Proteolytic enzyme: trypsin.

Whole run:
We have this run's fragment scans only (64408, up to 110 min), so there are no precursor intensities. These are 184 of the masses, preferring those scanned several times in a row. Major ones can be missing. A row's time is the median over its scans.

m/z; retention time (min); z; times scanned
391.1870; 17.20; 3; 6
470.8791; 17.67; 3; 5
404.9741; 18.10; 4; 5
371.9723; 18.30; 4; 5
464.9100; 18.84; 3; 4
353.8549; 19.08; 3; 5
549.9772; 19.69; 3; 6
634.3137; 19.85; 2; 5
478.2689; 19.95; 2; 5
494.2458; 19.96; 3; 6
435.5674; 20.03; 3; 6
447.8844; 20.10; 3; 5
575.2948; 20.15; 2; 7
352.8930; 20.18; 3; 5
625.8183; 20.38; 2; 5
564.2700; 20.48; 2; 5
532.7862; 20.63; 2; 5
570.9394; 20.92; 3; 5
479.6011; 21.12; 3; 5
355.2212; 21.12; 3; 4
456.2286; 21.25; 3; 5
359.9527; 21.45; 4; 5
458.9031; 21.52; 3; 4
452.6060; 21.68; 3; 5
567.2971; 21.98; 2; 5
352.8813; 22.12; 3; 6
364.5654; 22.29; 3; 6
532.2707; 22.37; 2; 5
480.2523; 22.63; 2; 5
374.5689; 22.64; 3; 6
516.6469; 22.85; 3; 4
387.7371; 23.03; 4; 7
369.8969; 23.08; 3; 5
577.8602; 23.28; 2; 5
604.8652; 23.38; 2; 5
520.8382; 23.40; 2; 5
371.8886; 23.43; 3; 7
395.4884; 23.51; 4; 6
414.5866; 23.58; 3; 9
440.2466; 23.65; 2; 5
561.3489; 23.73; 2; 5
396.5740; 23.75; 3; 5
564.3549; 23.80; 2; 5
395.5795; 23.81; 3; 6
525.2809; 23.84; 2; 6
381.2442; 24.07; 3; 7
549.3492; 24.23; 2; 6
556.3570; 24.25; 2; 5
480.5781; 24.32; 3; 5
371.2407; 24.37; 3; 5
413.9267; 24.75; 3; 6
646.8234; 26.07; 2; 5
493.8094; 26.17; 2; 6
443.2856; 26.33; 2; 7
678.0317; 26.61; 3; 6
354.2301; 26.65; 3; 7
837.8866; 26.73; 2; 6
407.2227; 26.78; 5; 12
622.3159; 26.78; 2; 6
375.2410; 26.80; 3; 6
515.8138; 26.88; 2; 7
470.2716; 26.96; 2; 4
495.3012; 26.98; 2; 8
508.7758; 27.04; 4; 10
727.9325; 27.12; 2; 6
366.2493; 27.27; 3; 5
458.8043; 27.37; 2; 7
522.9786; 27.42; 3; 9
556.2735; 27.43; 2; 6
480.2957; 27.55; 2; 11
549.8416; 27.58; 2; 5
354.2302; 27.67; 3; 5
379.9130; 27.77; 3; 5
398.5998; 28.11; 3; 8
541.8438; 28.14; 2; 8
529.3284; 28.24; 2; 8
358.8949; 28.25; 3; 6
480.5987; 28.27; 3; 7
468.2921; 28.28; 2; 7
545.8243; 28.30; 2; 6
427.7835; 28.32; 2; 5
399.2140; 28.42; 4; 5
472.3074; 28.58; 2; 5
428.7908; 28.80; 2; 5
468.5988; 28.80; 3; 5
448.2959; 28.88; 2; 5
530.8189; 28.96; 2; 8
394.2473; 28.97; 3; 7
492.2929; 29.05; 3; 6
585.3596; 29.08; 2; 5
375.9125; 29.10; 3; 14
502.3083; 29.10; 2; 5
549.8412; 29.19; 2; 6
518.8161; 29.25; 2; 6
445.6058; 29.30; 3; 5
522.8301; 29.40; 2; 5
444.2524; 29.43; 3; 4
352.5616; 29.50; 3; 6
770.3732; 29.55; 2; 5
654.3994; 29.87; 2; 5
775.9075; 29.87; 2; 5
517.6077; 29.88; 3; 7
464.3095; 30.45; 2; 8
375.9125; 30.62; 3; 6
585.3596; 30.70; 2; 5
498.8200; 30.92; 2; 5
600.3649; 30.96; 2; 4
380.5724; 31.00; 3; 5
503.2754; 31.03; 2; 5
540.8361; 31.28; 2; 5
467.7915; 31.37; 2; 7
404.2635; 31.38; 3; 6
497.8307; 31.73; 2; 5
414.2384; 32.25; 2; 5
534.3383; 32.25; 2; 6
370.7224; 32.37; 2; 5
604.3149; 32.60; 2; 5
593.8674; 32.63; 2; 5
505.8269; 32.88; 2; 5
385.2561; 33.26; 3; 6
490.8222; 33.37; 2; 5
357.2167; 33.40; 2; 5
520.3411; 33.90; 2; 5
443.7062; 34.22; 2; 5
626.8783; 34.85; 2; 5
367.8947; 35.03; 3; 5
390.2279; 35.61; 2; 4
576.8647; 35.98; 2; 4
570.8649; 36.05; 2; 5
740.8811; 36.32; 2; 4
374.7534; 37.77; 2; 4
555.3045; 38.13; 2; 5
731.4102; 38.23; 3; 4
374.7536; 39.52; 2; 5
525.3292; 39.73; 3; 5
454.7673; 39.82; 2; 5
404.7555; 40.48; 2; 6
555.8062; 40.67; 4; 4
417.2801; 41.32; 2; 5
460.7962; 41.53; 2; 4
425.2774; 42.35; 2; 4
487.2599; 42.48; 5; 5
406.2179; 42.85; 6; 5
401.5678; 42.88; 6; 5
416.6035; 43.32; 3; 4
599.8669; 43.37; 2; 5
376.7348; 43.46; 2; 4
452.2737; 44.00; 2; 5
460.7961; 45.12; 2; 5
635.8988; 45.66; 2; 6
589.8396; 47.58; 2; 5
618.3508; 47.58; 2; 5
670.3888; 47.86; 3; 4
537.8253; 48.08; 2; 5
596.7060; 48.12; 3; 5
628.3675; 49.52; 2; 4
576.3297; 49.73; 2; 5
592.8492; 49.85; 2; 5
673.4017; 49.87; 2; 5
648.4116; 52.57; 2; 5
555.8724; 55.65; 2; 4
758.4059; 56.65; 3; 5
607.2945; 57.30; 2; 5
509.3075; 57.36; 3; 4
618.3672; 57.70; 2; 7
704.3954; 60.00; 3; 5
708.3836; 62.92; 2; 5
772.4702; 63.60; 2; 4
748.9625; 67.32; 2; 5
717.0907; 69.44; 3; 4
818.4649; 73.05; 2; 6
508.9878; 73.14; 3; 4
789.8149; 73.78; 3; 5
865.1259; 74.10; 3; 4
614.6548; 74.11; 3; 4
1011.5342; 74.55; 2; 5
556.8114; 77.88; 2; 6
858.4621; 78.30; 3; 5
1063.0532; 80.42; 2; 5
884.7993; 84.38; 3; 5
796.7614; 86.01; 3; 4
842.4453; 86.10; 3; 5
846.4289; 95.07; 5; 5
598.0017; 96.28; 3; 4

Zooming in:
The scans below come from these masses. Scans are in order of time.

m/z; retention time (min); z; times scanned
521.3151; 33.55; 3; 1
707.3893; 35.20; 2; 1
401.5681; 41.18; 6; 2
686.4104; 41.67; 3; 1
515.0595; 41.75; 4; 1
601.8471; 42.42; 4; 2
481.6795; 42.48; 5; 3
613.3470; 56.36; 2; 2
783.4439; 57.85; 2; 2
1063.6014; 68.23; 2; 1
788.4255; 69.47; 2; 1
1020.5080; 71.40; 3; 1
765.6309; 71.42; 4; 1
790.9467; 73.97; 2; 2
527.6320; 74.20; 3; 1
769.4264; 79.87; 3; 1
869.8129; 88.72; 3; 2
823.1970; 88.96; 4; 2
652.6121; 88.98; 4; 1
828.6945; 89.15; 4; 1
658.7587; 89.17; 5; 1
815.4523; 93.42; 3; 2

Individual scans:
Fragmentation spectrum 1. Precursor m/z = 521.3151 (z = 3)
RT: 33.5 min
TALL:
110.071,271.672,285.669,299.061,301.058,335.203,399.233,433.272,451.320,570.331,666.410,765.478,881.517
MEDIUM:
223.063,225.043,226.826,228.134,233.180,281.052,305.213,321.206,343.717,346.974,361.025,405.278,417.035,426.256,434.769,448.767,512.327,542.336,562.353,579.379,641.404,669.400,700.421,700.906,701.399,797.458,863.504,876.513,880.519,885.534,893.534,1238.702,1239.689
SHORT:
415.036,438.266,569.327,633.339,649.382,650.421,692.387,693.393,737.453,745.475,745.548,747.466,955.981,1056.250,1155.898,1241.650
Identified fragments: {"451.320": "y1 +K(tmtpro)", "579.379": "y2 +Q", "666.410": "y3 +S", "765.478": "y4 +V", "893.534": "y5 +Q", "433.272": "b1 +(tmtpro)-Q", "570.331": "b2 +H", "285.669": "b2^2", "669.400": "b3 +V", "335.203": "b3^2", "797.458": "b4 +Q", "399.233": "b4^2", "448.767": "b5^2 +V", "562.353": "y2-17", "649.382": "y3-17", "747.466": "y4-18", "876.513": "y5-17", "438.266": "y5-18^2", "405.278": "a1", "542.336": "a2", "641.404": "a3", "228.134": "internal VQ", "110.071": "imm(H)", "305.213": "intact tag"}
Proposed sequence: (tmtpro)-QHVQVSQK(tmtpro)
Probability: 99%

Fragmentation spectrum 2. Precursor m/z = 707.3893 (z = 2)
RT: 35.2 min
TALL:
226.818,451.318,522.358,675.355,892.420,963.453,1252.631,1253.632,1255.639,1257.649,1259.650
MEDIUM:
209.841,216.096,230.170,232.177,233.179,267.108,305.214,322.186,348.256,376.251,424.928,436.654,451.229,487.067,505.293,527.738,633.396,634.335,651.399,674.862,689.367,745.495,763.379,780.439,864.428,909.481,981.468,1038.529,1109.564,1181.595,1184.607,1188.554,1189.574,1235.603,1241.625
Identified fragments: {"451.318": "y1 +K(tmtpro)", "522.358": "y2 +A", "651.399": "y3 +E", "780.439": "y4 +E", "909.481": "y5 +E", "1038.529": "y6 +E", "376.251": "b1 +(tmtpro)-A", "505.293": "b2 +E", "634.335": "b3 +E", "763.379": "b4 +E", "892.420": "b5 +E", "963.453": "b6 +A", "348.256": "a1", "864.428": "a5", "305.214": "intact tag"}
Proposed sequence: (tmtpro)-AEEEEAK(tmtpro)
Probability: 99%

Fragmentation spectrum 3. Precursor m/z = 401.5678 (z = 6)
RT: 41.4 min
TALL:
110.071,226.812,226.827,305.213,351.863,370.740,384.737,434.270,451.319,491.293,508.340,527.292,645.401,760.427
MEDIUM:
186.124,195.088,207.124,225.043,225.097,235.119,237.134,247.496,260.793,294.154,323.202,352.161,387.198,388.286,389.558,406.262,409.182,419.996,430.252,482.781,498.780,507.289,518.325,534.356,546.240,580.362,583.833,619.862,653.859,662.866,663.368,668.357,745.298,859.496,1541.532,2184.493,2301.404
Identified fragments: {"451.319": "y1 +K(tmtpro)", "508.340": "y2 +G", "645.401": "y3 +H", "323.202": "y3^2", "760.427": "y4 +D", "859.496": "y5 +V", "430.252": "y5^2", "498.780": "y6^2 +H", "527.292": "y7^2 +G", "351.863": "y7^3", "583.833": "y8^2 +I", "389.558": "y8^3", "662.866": "y10^2 +GT", "534.356": "b2 +TK(tmtpro)", "384.737": "b4^2 +PH", "434.270": "b5^2 +V", "491.293": "b6^2 +N", "619.862": "b9^2 +VGT", "653.859": "y10-18^2", "482.781": "b6-17^2", "195.088": "internal GH", "207.124": "internal PH-28", "235.119": "internal PH", "237.134": "internal HV", "294.154": "internal GHV", "352.161": "internal HVD", "409.182": "internal GHVD", "110.071": "imm(H)", "305.213": "intact tag", "663.368": "y10^2 13C"}
Proposed sequence: TK(tmtpro)PHVNVGTIGHVDHGK(tmtpro)
Probability: 99%

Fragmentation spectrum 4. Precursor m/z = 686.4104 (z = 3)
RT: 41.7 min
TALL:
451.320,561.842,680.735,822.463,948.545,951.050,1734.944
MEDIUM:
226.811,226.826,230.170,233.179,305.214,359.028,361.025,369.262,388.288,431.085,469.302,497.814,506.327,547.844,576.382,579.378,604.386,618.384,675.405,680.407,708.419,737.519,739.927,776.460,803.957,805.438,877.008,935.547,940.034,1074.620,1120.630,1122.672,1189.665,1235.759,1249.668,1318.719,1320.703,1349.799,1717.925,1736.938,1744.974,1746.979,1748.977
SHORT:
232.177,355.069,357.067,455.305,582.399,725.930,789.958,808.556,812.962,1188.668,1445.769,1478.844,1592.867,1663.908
Identified fragments: {"451.320": "y1 +K(tmtpro)", "579.378": "y2 +Q", "708.419": "y3 +E", "822.463": "y4 +N", "935.547": "y5 +L", "1120.630": "y7 +GQ", "1249.668": "y8 +E", "1320.703": "y9 +A", "737.519": "b1 +(tmtpro)-K(tmtpro)", "369.262": "b1^2", "808.556": "b2 +A", "469.302": "b3^2 +E", "497.814": "b4^2 +G", "1122.672": "b5 +Q", "561.842": "b5^2", "1235.759": "b6 +L", "618.384": "b6^2", "1349.799": "b7 +N", "675.405": "b7^2", "1478.844": "b8 +E", "739.927": "b8^2", "803.957": "b9^2 +Q", "805.438": "y4-17", "680.407": "parent-18^3", "680.735": "parent-17^3", "305.214": "intact tag"}
Proposed sequence: (tmtpro)-K(tmtpro)AEGQLNEQK(tmtpro)
Probability: 99%

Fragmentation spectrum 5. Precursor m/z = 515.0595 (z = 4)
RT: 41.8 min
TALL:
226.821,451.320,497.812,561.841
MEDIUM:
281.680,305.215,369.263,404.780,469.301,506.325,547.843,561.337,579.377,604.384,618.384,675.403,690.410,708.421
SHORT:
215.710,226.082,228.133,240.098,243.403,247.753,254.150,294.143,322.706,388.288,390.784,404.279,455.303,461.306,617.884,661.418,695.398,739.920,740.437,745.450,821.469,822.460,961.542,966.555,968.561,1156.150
Same neutral mass as scan 4, in a different charge state and at about the same time. Recurring here: scan 4's b5^2, b6^2, b7^2, b8^2, y1, y2, y3 and y4.
Identified fragments: {"451.320": "y1 +K(tmtpro)", "579.377": "y2 +Q", "708.421": "y3 +E", "822.460": "y4 +N", "369.263": "b1^2 +(tmtpro)-K(tmtpro)", "404.780": "b2^2 +A", "469.301": "b3^2 +E", "497.812": "b4^2 +G", "561.841": "b5^2 +Q", "618.384": "b6^2 +L", "675.403": "b7^2 +N", "739.920": "b8^2 +E", "281.680": "y2-17^2", "690.410": "y3-18", "228.133": "internal LN", "305.215": "intact tag"}
Proposed sequence: (tmtpro)-K(tmtpro)AEGQLNEQK(tmtpro)
Probability: 99%

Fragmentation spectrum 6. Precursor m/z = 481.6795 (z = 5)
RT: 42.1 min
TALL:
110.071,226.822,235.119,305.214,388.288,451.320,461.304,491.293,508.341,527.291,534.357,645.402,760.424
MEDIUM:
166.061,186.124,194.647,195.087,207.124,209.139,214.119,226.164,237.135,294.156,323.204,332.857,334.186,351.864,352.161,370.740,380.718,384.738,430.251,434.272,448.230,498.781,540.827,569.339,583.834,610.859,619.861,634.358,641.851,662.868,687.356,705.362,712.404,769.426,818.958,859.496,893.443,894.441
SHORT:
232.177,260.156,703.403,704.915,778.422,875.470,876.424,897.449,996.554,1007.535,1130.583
Same neutral mass as scan 3, in a different charge state. Recurring here: scan 3's y4, y5, y5^2, y6^2, y7^2, y7^3, y8^2 and y10^2.
Identified fragments: {"451.320": "y1 +K(tmtpro)", "226.164": "y1^2", "508.341": "y2 +G", "645.402": "y3 +H", "323.204": "y3^2", "760.424": "y4 +D", "380.718": "y4^2", "859.496": "y5 +V", "430.251": "y5^2", "996.554": "y6 +H", "498.781": "y6^2", "332.857": "y6^3", "527.291": "y7^2 +G", "351.864": "y7^3", "583.834": "y8^2 +I", "634.358": "y9^2 +T", "662.868": "y10^2 +G", "712.404": "y11^2 +V", "769.426": "y12^2 +N", "818.958": "y13^2 +V", "534.357": "b2 +TK(tmtpro)", "384.738": "b4^2 +PH", "434.272": "b5^2 +V", "491.293": "b6^2 +N", "540.827": "b7^2 +V", "569.339": "b8^2 +G", "619.861": "b9^2 +T", "704.915": "b11^2 +IG", "703.403": "y11-18^2", "610.859": "b9-18^2", "186.124": "internal VN-28", "195.087": "internal GH", "207.124": "internal PH-28", "209.139": "internal HV-28", "214.119": "internal VN", "235.119": "internal PH", "237.135": "internal HV", "294.156": "internal GHV", "334.186": "internal PHV", "352.161": "internal HVD", "448.230": "internal PHVN", "110.071": "imm(H)", "305.214": "intact tag"}
Proposed sequence: TK(tmtpro)PHVNVGTIGHVDHGK(tmtpro)
Probability: 99%

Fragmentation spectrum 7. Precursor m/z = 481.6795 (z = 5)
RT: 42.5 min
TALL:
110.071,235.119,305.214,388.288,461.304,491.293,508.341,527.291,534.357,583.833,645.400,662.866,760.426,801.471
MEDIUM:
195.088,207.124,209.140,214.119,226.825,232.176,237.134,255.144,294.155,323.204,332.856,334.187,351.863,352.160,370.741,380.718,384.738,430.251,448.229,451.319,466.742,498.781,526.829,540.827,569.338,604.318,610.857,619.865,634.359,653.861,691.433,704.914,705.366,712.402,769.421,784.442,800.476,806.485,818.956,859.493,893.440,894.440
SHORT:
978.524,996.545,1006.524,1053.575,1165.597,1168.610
The same precursor as scan 6 and at about the same time. The peaks in common include that scan's y7^2, y7^3, y8^2, y9^2, y10^2, y11^2, y12^2 and y13^2.
Identified fragments: {"451.319": "y1 +K(tmtpro)", "508.341": "y2 +G", "645.400": "y3 +H", "323.204": "y3^2", "760.426": "y4 +D", "380.718": "y4^2", "859.493": "y5 +V", "430.251": "y5^2", "996.545": "y6 +H", "498.781": "y6^2", "332.856": "y6^3", "1053.575": "y7 +G", "527.291": "y7^2", "351.863": "y7^3", "583.833": "y8^2 +I", "634.359": "y9^2 +T", "662.866": "y10^2 +G", "712.402": "y11^2 +V", "769.421": "y12^2 +N", "818.956": "y13^2 +V", "534.357": "b2 +TK(tmtpro)", "384.738": "b4^2 +PH", "491.293": "b6^2 +VN", "540.827": "b7^2 +V", "569.338": "b8^2 +G", "619.865": "b9^2 +T", "704.914": "b11^2 +IG", "653.861": "y10-18^2", "610.857": "b9-18^2", "195.088": "internal GH", "207.124": "internal PH-28", "209.140": "internal HV-28", "214.119": "internal VN", "235.119": "internal PH", "237.134": "internal HV", "294.155": "internal GHV", "334.187": "internal PHV", "352.160": "internal HVD", "448.229": "internal PHVN", "604.318": "internal PHVNVG", "110.071": "imm(H)", "305.214": "intact tag"}
Proposed sequence: TK(tmtpro)PHVNVGTIGHVDHGK(tmtpro)
Probability: 99%

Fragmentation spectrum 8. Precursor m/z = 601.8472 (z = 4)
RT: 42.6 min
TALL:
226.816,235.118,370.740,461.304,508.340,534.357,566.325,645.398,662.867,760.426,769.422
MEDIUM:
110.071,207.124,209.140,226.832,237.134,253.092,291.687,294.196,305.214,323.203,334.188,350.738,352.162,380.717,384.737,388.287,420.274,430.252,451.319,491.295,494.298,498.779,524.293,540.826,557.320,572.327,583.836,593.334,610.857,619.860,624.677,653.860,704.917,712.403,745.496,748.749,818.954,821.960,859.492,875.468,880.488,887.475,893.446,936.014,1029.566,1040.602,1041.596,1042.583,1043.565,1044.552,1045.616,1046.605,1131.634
The same neutral mass as scan 6, at another charge and at about the same time. Shared peaks include that scan's y5, y5^2, y6^2, y8^2, y10^2, y11^2, y12^2 and y13^2.
Identified fragments: {"451.319": "y1 +K(tmtpro)", "508.340": "y2 +G", "645.398": "y3 +H", "323.203": "y3^2", "760.426": "y4 +D", "380.717": "y4^2", "859.492": "y5 +V", "430.252": "y5^2", "498.779": "y6^2 +H", "583.836": "y8^2 +IG", "662.867": "y10^2 +GT", "712.403": "y11^2 +V", "769.422": "y12^2 +N", "818.954": "y13^2 +V", "887.475": "y14^2 +H", "936.014": "y15^2 +P", "534.357": "b2 +TK(tmtpro)", "384.737": "b4^2 +PH", "491.295": "b6^2 +VN", "540.826": "b7^2 +V", "619.860": "b9^2 +GT", "704.917": "b11^2 +IG", "880.488": "b14^2 +HVD", "653.860": "y10-18^2", "610.857": "b9-18^2", "207.124": "internal PH-28", "209.140": "internal HV-28", "235.118": "internal PH", "237.134": "internal HV", "253.092": "internal DH", "334.188": "internal PHV", "352.162": "internal HVD", "110.071": "imm(H)", "305.214": "intact tag"}
Proposed sequence: TK(tmtpro)PHVNVGTIGHVDHGK(tmtpro)
Probability: 99%

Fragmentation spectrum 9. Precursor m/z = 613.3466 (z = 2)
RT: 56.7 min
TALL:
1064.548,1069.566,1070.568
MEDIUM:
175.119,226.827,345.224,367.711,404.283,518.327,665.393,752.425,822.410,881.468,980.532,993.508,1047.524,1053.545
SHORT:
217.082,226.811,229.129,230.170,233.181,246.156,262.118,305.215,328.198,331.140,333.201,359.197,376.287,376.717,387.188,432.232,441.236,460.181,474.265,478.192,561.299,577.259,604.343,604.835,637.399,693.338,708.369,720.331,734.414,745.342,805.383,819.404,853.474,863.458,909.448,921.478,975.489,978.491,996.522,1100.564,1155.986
Identified fragments: {"175.119": "y1 +R", "246.156": "y2 +A", "345.224": "y3 +V", "474.265": "y4 +E", "561.299": "y5 +S", "708.369": "y6 +F", "822.410": "y7 +N", "404.283": "b1 +(tmtpro)-V", "518.327": "b2 +N", "665.393": "b3 +F", "752.425": "b4 +S", "881.468": "b5 +E", "980.532": "b6 +V", "229.129": "y2-17", "328.198": "y3-17", "805.383": "y7-17", "734.414": "b4-18", "863.458": "b5-18", "376.287": "a1", "637.399": "a3", "853.474": "a5", "604.343": "parent-18^2", "604.835": "parent-17^2", "387.188": "internal SEVA", "478.192": "internal NFSE", "305.215": "intact tag"}
Proposed sequence: (tmtpro)-VNFSEVAR
Probability: 99%

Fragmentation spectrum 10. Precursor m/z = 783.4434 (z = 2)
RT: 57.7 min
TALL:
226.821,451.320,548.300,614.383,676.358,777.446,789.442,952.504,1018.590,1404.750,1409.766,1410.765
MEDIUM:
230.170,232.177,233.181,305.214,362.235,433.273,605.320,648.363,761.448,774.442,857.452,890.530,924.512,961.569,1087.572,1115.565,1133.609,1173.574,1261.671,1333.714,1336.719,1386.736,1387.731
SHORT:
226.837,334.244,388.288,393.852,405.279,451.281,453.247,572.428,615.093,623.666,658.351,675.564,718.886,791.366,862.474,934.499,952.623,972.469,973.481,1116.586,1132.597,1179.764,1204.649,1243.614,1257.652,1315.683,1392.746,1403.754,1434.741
Identified fragments: {"451.320": "y1 +K(tmtpro)", "614.383": "y2 +Y", "777.446": "y3 +Y", "890.530": "y4 +L", "961.569": "y5 +A", "1018.590": "y6 +G", "1133.609": "y7 +D", "1204.649": "y8 +A", "362.235": "b1 +(tmtpro)-G", "433.273": "b2 +A", "548.300": "b3 +D", "605.320": "b4 +G", "676.358": "b5 +A", "789.442": "b6 +L", "952.504": "b7 +Y", "1115.565": "b8 +Y", "1116.586": "y7-17", "658.351": "b5-18", "934.499": "b7-18", "334.244": "a1", "405.279": "a2", "648.363": "a5", "761.448": "a6", "924.512": "a7", "1087.572": "a8", "774.442": "parent-18^2", "305.214": "intact tag"}
Proposed sequence: (tmtpro)-GADGALYYK(tmtpro)
Probability: 99%

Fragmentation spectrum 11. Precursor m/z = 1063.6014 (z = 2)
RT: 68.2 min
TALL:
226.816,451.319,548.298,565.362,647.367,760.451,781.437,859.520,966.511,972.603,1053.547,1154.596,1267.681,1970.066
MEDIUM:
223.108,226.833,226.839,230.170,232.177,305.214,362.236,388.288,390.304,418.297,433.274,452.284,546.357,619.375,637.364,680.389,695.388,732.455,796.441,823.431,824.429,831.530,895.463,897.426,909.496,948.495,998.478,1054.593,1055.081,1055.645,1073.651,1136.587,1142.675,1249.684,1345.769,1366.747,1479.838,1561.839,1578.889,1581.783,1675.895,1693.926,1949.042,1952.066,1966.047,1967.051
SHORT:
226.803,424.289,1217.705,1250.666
Identified fragments: {"451.319": "y1 +K(tmtpro)", "565.362": "y2 +N", "680.389": "y3 +D", "781.437": "y4 +T", "909.496": "y5 +Q", "966.511": "y6 +G", "1053.547": "y7 +S", "1154.596": "y8 +T", "1267.681": "y9 +L", "1366.747": "y10 +V", "1479.838": "y11 +L", "1578.889": "y12 +V", "1693.926": "y13 +D", "362.236": "b1 +(tmtpro)-G", "433.274": "b2 +A", "548.298": "b3 +D", "647.367": "b4 +V", "760.451": "b5 +L", "859.520": "b6 +V", "972.603": "b7 +L", "1073.651": "b8 +T", "1217.705": "b10 +SG", "1345.769": "b11 +Q", "1561.839": "b13 +TD", "1675.895": "b14 +N", "1136.587": "y8-18", "1055.645": "b8-18", "1142.675": "b9-18", "619.375": "a4", "732.455": "a5", "831.530": "a6", "1054.593": "parent-18^2", "1055.081": "parent-17^2", "305.214": "intact tag"}
Proposed sequence: (tmtpro)-GADVLVLTSGQTDNK(tmtpro)
Probability: 99%

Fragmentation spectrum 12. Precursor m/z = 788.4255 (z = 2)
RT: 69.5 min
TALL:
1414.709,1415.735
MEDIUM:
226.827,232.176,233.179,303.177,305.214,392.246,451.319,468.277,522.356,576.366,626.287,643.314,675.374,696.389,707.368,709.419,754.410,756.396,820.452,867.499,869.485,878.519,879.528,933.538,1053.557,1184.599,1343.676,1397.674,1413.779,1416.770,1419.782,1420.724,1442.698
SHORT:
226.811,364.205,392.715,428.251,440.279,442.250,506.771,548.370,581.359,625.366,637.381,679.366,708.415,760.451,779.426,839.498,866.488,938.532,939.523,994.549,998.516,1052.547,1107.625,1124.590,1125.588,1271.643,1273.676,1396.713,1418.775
Identified fragments: {"303.177": "y3 +AGR", "643.314": "y6 +PQD", "756.396": "y7 +L", "869.485": "y8 +I", "998.516": "y9 +E", "1184.599": "y10 +W", "392.246": "b1 +(tmtpro)-S", "707.368": "b3 +WE", "820.452": "b4 +I", "933.538": "b5 +L", "1273.676": "b8 +PQD", "626.287": "y6-17", "679.366": "a3", "779.426": "parent-18^2", "305.214": "intact tag"}
Proposed sequence: (tmtpro)-SWEILPQDAGR
Probability: 99%

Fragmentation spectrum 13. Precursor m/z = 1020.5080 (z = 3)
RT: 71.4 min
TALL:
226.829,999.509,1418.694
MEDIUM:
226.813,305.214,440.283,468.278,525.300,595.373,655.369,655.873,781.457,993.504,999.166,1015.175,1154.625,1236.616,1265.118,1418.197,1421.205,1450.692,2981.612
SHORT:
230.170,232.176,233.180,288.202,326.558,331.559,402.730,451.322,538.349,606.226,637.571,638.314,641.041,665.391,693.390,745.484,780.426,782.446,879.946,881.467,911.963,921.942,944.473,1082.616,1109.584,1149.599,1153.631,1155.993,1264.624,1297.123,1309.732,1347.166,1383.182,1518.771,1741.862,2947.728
Identified fragments: {"451.322": "y1 +K(tmtpro)", "538.349": "y2 +S", "595.373": "y3 +G", "781.457": "y4 +W", "1153.631": "y7 +PFQ", "1309.732": "y8 +R", "655.369": "y8^2", "468.278": "b1 +(tmtpro)-Y", "525.300": "b2 +G", "693.390": "b4 +PA", "780.426": "b5 +S", "881.467": "b6 +T", "1109.584": "b8 +VE", "440.283": "a1", "665.391": "a4", "305.214": "intact tag", "655.873": "y8^2 13C", "1154.625": "y7 13C"}
Proposed sequence: (tmtpro)-YGPASTVEESM(ox)YDRPFQWGSK(tmtpro)
Probability: 99%

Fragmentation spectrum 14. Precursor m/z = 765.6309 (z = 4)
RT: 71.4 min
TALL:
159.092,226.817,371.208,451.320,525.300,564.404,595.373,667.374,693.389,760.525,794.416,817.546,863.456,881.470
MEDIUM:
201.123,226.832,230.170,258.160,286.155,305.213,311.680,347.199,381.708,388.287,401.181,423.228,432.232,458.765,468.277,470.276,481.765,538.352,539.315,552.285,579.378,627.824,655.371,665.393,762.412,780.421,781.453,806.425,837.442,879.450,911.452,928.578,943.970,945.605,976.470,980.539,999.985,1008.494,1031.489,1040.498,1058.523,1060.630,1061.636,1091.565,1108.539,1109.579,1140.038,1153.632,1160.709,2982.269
Same neutral mass as scan 13, at another charge and at about the same time. Shared peaks include that scan's b6, b8, y1, y2, y3, y4, y7 and y8^2.
Identified fragments: {"451.320": "y1 +K(tmtpro)", "538.352": "y2 +S", "595.373": "y3 +G", "781.453": "y4 +W", "1153.632": "y7 +PFQ", "655.371": "y8^2 +R", "794.416": "y10^2 +YD", "911.452": "y12^2 +SM(ox)", "1040.498": "y14^2 +EE", "468.277": "b1 +(tmtpro)-Y", "525.300": "b2 +G", "693.389": "b4 +PA", "780.421": "b5 +S", "881.470": "b6 +T", "980.539": "b7 +V", "1109.579": "b8 +E", "1140.038": "b17^2", "879.450": "y12-64^2", "1008.494": "y14-64^2", "1031.489": "y14-18^2", "762.412": "b5-18", "863.456": "b6-18", "1091.565": "b8-18", "665.393": "a4", "201.123": "internal TV", "159.092": "imm(W)", "305.213": "intact tag"}
Proposed sequence: (tmtpro)-YGPASTVEESM(ox)YDRPFQWGSK(tmtpro)
Probability: 99%

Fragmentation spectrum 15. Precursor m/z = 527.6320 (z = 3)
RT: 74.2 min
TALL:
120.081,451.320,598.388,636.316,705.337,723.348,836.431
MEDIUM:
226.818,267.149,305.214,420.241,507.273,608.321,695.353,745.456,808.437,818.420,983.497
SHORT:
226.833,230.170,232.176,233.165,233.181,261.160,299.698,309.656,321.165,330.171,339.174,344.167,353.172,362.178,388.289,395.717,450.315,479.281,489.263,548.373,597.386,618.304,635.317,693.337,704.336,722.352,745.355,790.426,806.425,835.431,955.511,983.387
Identified fragments: {"451.320": "y1 +K(tmtpro)", "598.388": "y2 +F", "299.698": "y2^2", "745.456": "y3 +F", "420.241": "b1 +(tmtpro)-D", "507.273": "b2 +S", "636.316": "b3 +E", "723.348": "b4 +S", "836.431": "b5 +I", "983.497": "b6 +F", "489.263": "b2-18", "618.304": "b3-18", "705.337": "b4-18", "818.420": "b5-18", "479.281": "a2", "608.321": "a3", "695.353": "a4", "808.437": "a5", "955.511": "a6", "233.165": "internal IF-28", "261.160": "internal IF", "120.081": "imm(F)", "305.214": "intact tag"}
Proposed sequence: (tmtpro)-DSESIFFK(tmtpro)
Probability: 99%

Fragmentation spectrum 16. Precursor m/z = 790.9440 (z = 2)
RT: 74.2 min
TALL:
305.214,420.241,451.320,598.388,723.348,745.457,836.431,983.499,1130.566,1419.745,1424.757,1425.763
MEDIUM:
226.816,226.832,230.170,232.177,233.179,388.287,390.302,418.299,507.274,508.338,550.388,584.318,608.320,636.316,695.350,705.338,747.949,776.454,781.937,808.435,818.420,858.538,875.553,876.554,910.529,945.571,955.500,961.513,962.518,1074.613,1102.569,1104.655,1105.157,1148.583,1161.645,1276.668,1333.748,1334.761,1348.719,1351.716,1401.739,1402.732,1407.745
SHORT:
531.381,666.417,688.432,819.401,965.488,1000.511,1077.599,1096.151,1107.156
The same neutral mass as scan 15, at another charge and at about the same time. Shared peaks include scan 15's b2, b3, b4, b5, b6, y1, y2 and y3.
Identified fragments: {"451.320": "y1 +K(tmtpro)", "598.388": "y2 +F", "745.457": "y3 +F", "858.538": "y4 +I", "945.571": "y5 +S", "1074.613": "y6 +E", "1161.645": "y7 +S", "420.241": "b1 +(tmtpro)-D", "507.274": "b2 +S", "636.316": "b3 +E", "723.348": "b4 +S", "836.431": "b5 +I", "983.499": "b6 +F", "1130.566": "b7 +F", "705.338": "b4-18", "818.420": "b5-18", "965.488": "b6-18", "608.320": "a3", "695.350": "a4", "808.435": "a5", "955.500": "a6", "1102.569": "a7", "781.937": "parent-18^2", "305.214": "intact tag"}
Proposed sequence: (tmtpro)-DSESIFFK(tmtpro)
Probability: 99%

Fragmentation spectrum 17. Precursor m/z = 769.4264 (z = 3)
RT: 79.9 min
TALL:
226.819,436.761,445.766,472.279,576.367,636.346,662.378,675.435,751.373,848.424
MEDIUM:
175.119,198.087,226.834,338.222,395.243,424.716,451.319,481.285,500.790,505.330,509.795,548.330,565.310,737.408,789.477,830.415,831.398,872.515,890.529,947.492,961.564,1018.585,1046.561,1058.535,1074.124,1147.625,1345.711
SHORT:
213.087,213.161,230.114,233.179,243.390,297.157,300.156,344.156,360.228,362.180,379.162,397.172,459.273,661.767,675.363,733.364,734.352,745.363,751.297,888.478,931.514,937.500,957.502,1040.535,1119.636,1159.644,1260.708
Identified fragments: {"175.119": "y1 +R", "636.346": "y6", "751.373": "y7 +N(deam)", "848.424": "y8 +P", "424.716": "y8^2", "947.492": "y9 +V", "1046.561": "y10 +V", "1159.644": "y11 +L", "1345.711": "y13 +GE", "505.330": "b2 +(tmtpro)-TV", "576.367": "b3 +A", "675.435": "b4 +V", "789.477": "b5 +N", "890.529": "b6 +T", "961.564": "b7 +A", "1018.585": "b8 +G", "1147.625": "b9 +E", "1260.708": "b10 +L", "362.180": "y3-17", "733.364": "y7-18", "734.352": "y7-17", "830.415": "y8-18", "831.398": "y8-17", "872.515": "b6-18", "1119.636": "a9", "213.087": "internal PN(deam)", "213.161": "internal LV", "230.114": "internal TAG", "300.156": "internal GEL", "344.156": "internal NTAG"}
Proposed sequence: (tmtpro)-TVAVNTAGELVVPN(deam)GSIGFR
Probability: 99%

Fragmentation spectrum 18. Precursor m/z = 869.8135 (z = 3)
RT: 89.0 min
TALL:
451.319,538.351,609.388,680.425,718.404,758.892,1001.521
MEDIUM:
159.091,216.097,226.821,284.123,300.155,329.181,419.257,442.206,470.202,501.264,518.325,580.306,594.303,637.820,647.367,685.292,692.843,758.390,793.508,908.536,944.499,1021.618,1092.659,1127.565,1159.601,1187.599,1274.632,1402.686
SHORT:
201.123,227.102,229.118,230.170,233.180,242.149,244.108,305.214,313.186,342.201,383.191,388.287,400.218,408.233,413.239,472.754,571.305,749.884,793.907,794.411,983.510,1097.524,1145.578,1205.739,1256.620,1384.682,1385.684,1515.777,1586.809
Identified fragments: {"451.319": "y1 +K(tmtpro)", "538.351": "y2 +S", "609.388": "y3 +A", "680.425": "y4 +A", "793.508": "y5 +I", "908.536": "y6 +D", "1021.618": "y7 +I", "1092.659": "y8 +A", "1205.739": "y9 +L", "419.257": "b1 +(tmtpro)-N", "518.325": "b2 +V", "647.367": "b3 +E", "718.404": "b4 +A", "944.499": "b6 +PE", "1001.521": "b7 +G", "1187.599": "b8 +W", "1274.632": "b9 +S", "1402.686": "b10 +Q", "1515.777": "b11 +L", "1586.809": "b12 +A", "983.510": "b7-18", "1256.620": "b9-18", "1384.682": "b10-18", "1159.601": "a8", "201.123": "internal VE-28", "216.097": "internal SQ", "227.102": "internal PE", "229.118": "internal VE", "242.149": "internal QL", "244.108": "internal GW", "284.123": "internal PEG", "300.155": "internal VEA", "313.186": "internal QLA", "329.181": "internal SQL", "342.201": "internal IDI", "400.218": "internal SQLA", "413.239": "internal LAID", "470.202": "internal PEGW", "685.292": "internal PEGWSQ", "159.091": "imm(W)", "305.214": "intact tag", "1385.684": "b10-18 13C"}
Proposed sequence: (tmtpro)-NVEAPEGWSQLAIDIAASK(tmtpro)
Probability: 99%

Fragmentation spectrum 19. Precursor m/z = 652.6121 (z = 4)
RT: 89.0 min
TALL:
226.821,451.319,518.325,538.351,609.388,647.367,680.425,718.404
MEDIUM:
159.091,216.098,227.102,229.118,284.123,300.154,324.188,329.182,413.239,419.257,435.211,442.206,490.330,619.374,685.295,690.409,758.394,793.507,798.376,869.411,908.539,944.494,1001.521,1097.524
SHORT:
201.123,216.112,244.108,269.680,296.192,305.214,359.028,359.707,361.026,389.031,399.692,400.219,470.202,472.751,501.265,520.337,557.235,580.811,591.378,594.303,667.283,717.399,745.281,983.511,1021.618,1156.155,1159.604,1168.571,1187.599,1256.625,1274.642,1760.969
The same neutral mass as scan 18, in a different charge state and at about the same time. The peaks in common include scan 18's b9, y1, y2, y3, y4, y5, y6 and y7.
Identified fragments: {"451.319": "y1 +K(tmtpro)", "538.351": "y2 +S", "269.680": "y2^2", "609.388": "y3 +A", "680.425": "y4 +A", "793.507": "y5 +I", "908.539": "y6 +D", "1021.618": "y7 +I", "419.257": "b1 +(tmtpro)-N", "518.325": "b2 +V", "647.367": "b3 +E", "718.404": "b4 +A", "944.494": "b6 +PE", "1001.521": "b7 +G", "1187.599": "b8 +W", "1274.642": "b9 +S", "520.337": "y2-18", "591.378": "y3-18", "296.192": "y3-18^2", "983.511": "b7-18", "1256.625": "b9-18", "490.330": "a2", "619.374": "a3", "690.409": "a4", "1159.604": "a8", "201.123": "internal VE-28", "216.098": "internal SQ", "216.112": "internal GW-28", "227.102": "internal PE", "229.118": "internal VE", "244.108": "internal GW", "284.123": "internal PEG", "300.154": "internal VEA", "329.182": "internal SQL", "400.219": "internal SQLA", "413.239": "internal LAID", "470.202": "internal PEGW", "557.235": "internal PEGWS", "685.295": "internal PEGWSQ", "159.091": "imm(W)", "305.214": "intact tag"}
Proposed sequence: (tmtpro)-NVEAPEGWSQLAIDIAASK(tmtpro)
Probability: 99%

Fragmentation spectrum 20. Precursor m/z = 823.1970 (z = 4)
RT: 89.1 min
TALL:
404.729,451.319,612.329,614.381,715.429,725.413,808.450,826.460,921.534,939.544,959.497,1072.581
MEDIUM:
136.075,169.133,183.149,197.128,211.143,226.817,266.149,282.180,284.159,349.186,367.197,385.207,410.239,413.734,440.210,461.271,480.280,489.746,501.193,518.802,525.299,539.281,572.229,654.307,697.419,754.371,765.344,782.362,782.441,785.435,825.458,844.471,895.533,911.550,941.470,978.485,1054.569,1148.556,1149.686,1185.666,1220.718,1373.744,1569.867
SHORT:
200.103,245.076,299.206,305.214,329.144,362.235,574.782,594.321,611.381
Identified fragments: {"451.319": "y1 +K(tmtpro)", "614.381": "y2 +Y", "715.429": "y3 +T", "844.471": "y4 +E", "959.497": "y5 +D", "1072.581": "y6 +L", "1185.666": "y7 +I", "1373.744": "y9 +ST", "1569.867": "y11 +PV", "785.435": "y11^2", "362.235": "b1 +(tmtpro)-G", "525.299": "b2 +Y", "612.329": "b3 +S", "725.413": "b4 +L", "826.460": "b5 +T", "939.544": "b6 +I", "1149.686": "b8 +PI", "1220.718": "b9 +A", "697.419": "y3-18", "413.734": "y4-18^2", "1054.569": "y6-18", "594.321": "b3-18", "808.450": "b5-18", "921.534": "b6-18", "911.550": "a6", "169.133": "internal PV-28", "183.149": "internal IP-28", "197.128": "internal PV", "200.103": "internal AQ", "211.143": "internal IP", "245.076": "internal ED", "266.149": "internal PVS-18", "282.180": "internal PIA", "284.159": "internal PVS", "329.144": "internal AQE", "385.207": "internal PVST", "410.239": "internal PIAQ", "539.281": "internal PIAQE", "654.307": "internal PIAQED", "136.075": "imm(Y)", "305.214": "intact tag"}
Proposed sequence: (tmtpro)-GYSLTIPIAQEDGAPVSTILDETYK(tmtpro)
Probability: 99%

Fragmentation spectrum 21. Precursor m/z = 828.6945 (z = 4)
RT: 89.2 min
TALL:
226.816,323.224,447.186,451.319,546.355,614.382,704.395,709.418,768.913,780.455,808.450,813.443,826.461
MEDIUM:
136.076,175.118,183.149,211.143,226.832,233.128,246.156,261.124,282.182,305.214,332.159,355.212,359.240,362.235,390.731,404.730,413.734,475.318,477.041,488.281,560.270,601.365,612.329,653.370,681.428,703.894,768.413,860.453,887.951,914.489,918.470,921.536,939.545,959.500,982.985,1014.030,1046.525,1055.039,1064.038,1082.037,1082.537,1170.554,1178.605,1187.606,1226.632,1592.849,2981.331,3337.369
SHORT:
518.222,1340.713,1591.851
Identified fragments: {"451.319": "y1 +K(tmtpro)", "614.382": "y2 +Y", "1591.851": "y11", "860.453": "y13^2 +GA", "1046.525": "y16^2 +QED", "1082.037": "y17^2 +A", "362.235": "b1 +(tmtpro)-G", "612.329": "b3 +YS", "826.461": "b5 +LT", "939.545": "b6 +I", "1592.849": "b12", "413.734": "y4-18^2", "1178.605": "y19-17^2", "808.450": "b5-18", "921.536": "b6-18", "282.182": "internal PIA", "136.076": "imm(Y)", "305.214": "intact tag", "1082.537": "y17^2 13C"}
Proposed sequence: (tmtpro)-GYSLTIPIAQEDGAPVSTILDETYK(tmtpro) and a sodium ion in place of a proton (+21.982 Da), position not fixed by the fragments
Probability: 40%
Next best: something unlisted (confidence 60%)

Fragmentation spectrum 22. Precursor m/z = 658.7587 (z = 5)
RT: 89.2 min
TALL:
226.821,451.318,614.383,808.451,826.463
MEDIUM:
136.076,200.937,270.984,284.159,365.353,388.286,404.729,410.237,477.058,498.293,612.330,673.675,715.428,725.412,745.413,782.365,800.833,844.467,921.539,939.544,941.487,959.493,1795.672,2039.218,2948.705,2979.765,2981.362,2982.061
The same neutral mass as scan 20, in a different charge state and at about the same time. Recurring here: scan 20's b4, b5, b6, y1, y2, y3, y4 and y5.
Identified fragments: {"451.318": "y1 +K(tmtpro)", "614.383": "y2 +Y", "715.428": "y3 +T", "844.467": "y4 +E", "959.493": "y5 +D", "612.330": "b3 +(tmtpro)-GYS", "725.412": "b4 +L", "826.463": "b5 +T", "939.544": "b6 +I", "941.487": "y5-18", "808.451": "b5-18", "921.539": "b6-18", "284.159": "internal PVS", "410.237": "internal PIAQ", "498.293": "internal PVSTI", "136.076": "imm(Y)"}
Proposed sequence: (tmtpro)-GYSLTIPIAQEDGAPVSTILDETYK(tmtpro)
Probability: 90%

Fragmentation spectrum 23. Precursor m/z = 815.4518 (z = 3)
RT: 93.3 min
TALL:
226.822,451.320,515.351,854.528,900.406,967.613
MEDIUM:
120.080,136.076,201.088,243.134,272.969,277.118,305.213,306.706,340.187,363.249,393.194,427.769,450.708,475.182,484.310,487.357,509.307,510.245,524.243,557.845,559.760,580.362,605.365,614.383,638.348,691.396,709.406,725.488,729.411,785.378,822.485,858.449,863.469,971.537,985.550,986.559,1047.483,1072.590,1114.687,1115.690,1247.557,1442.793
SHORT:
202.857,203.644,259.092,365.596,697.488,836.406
Identified fragments: {"451.320": "y1 +K(tmtpro)", "580.362": "y2 +E", "709.406": "y3 +E", "822.485": "y4 +L", "985.550": "y5 +Y", "1072.590": "y6 +S", "515.351": "b2 +(tmtpro)-PL", "725.488": "b4 +PI", "854.528": "b5 +E", "967.613": "b6 +I", "1114.687": "b7 +F", "691.396": "y3-18", "487.357": "a2", "697.488": "a4", "243.134": "internal IE", "259.092": "internal EE", "277.118": "internal FE", "340.187": "internal PIE", "120.080": "imm(F)", "136.076": "imm(Y)", "305.213": "intact tag", "986.559": "y5 13C", "1115.690": "b7 13C"}
Proposed sequence: (tmtpro)-PLPIEIFEESYLEEK(tmtpro)
Probability: 99%

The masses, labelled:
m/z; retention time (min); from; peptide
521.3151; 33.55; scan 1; (tmtpro)-QHVQVSQK(tmtpro)
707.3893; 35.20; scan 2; (tmtpro)-AEEEEAK(tmtpro)
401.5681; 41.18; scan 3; TK(tmtpro)PHVNVGTIGHVDHGK(tmtpro)
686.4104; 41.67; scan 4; (tmtpro)-K(tmtpro)AEGQLNEQK(tmtpro)
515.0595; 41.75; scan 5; (tmtpro)-K(tmtpro)AEGQLNEQK(tmtpro)
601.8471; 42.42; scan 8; TK(tmtpro)PHVNVGTIGHVDHGK(tmtpro)
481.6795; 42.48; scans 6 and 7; TK(tmtpro)PHVNVGTIGHVDHGK(tmtpro)
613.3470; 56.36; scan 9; (tmtpro)-VNFSEVAR
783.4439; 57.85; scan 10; (tmtpro)-GADGALYYK(tmtpro)
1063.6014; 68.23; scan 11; (tmtpro)-GADVLVLTSGQTDNK(tmtpro)
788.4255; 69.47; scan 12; (tmtpro)-SWEILPQDAGR
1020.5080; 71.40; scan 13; (tmtpro)-YGPASTVEESM(ox)YDRPFQWGSK(tmtpro)
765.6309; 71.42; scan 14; (tmtpro)-YGPASTVEESM(ox)YDRPFQWGSK(tmtpro)
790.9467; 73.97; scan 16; (tmtpro)-DSESIFFK(tmtpro)
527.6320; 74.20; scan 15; (tmtpro)-DSESIFFK(tmtpro)
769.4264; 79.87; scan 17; (tmtpro)-TVAVNTAGELVVPN(deam)GSIGFR
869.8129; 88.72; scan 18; (tmtpro)-NVEAPEGWSQLAIDIAASK(tmtpro)
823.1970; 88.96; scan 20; (tmtpro)-GYSLTIPIAQEDGAPVSTILDETYK(tmtpro)
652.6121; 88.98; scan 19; (tmtpro)-NVEAPEGWSQLAIDIAASK(tmtpro)
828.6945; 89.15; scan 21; (tmtpro)-GYSLTIPIAQEDGAPVSTILDETYK(tmtpro), carrying a sodium ion in place of a proton (+21.982 Da) at an undetermined site (only a guess)
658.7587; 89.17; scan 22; (tmtpro)-GYSLTIPIAQEDGAPVSTILDETYK(tmtpro)
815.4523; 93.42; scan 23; (tmtpro)-PLPIEIFEESYLEEK(tmtpro)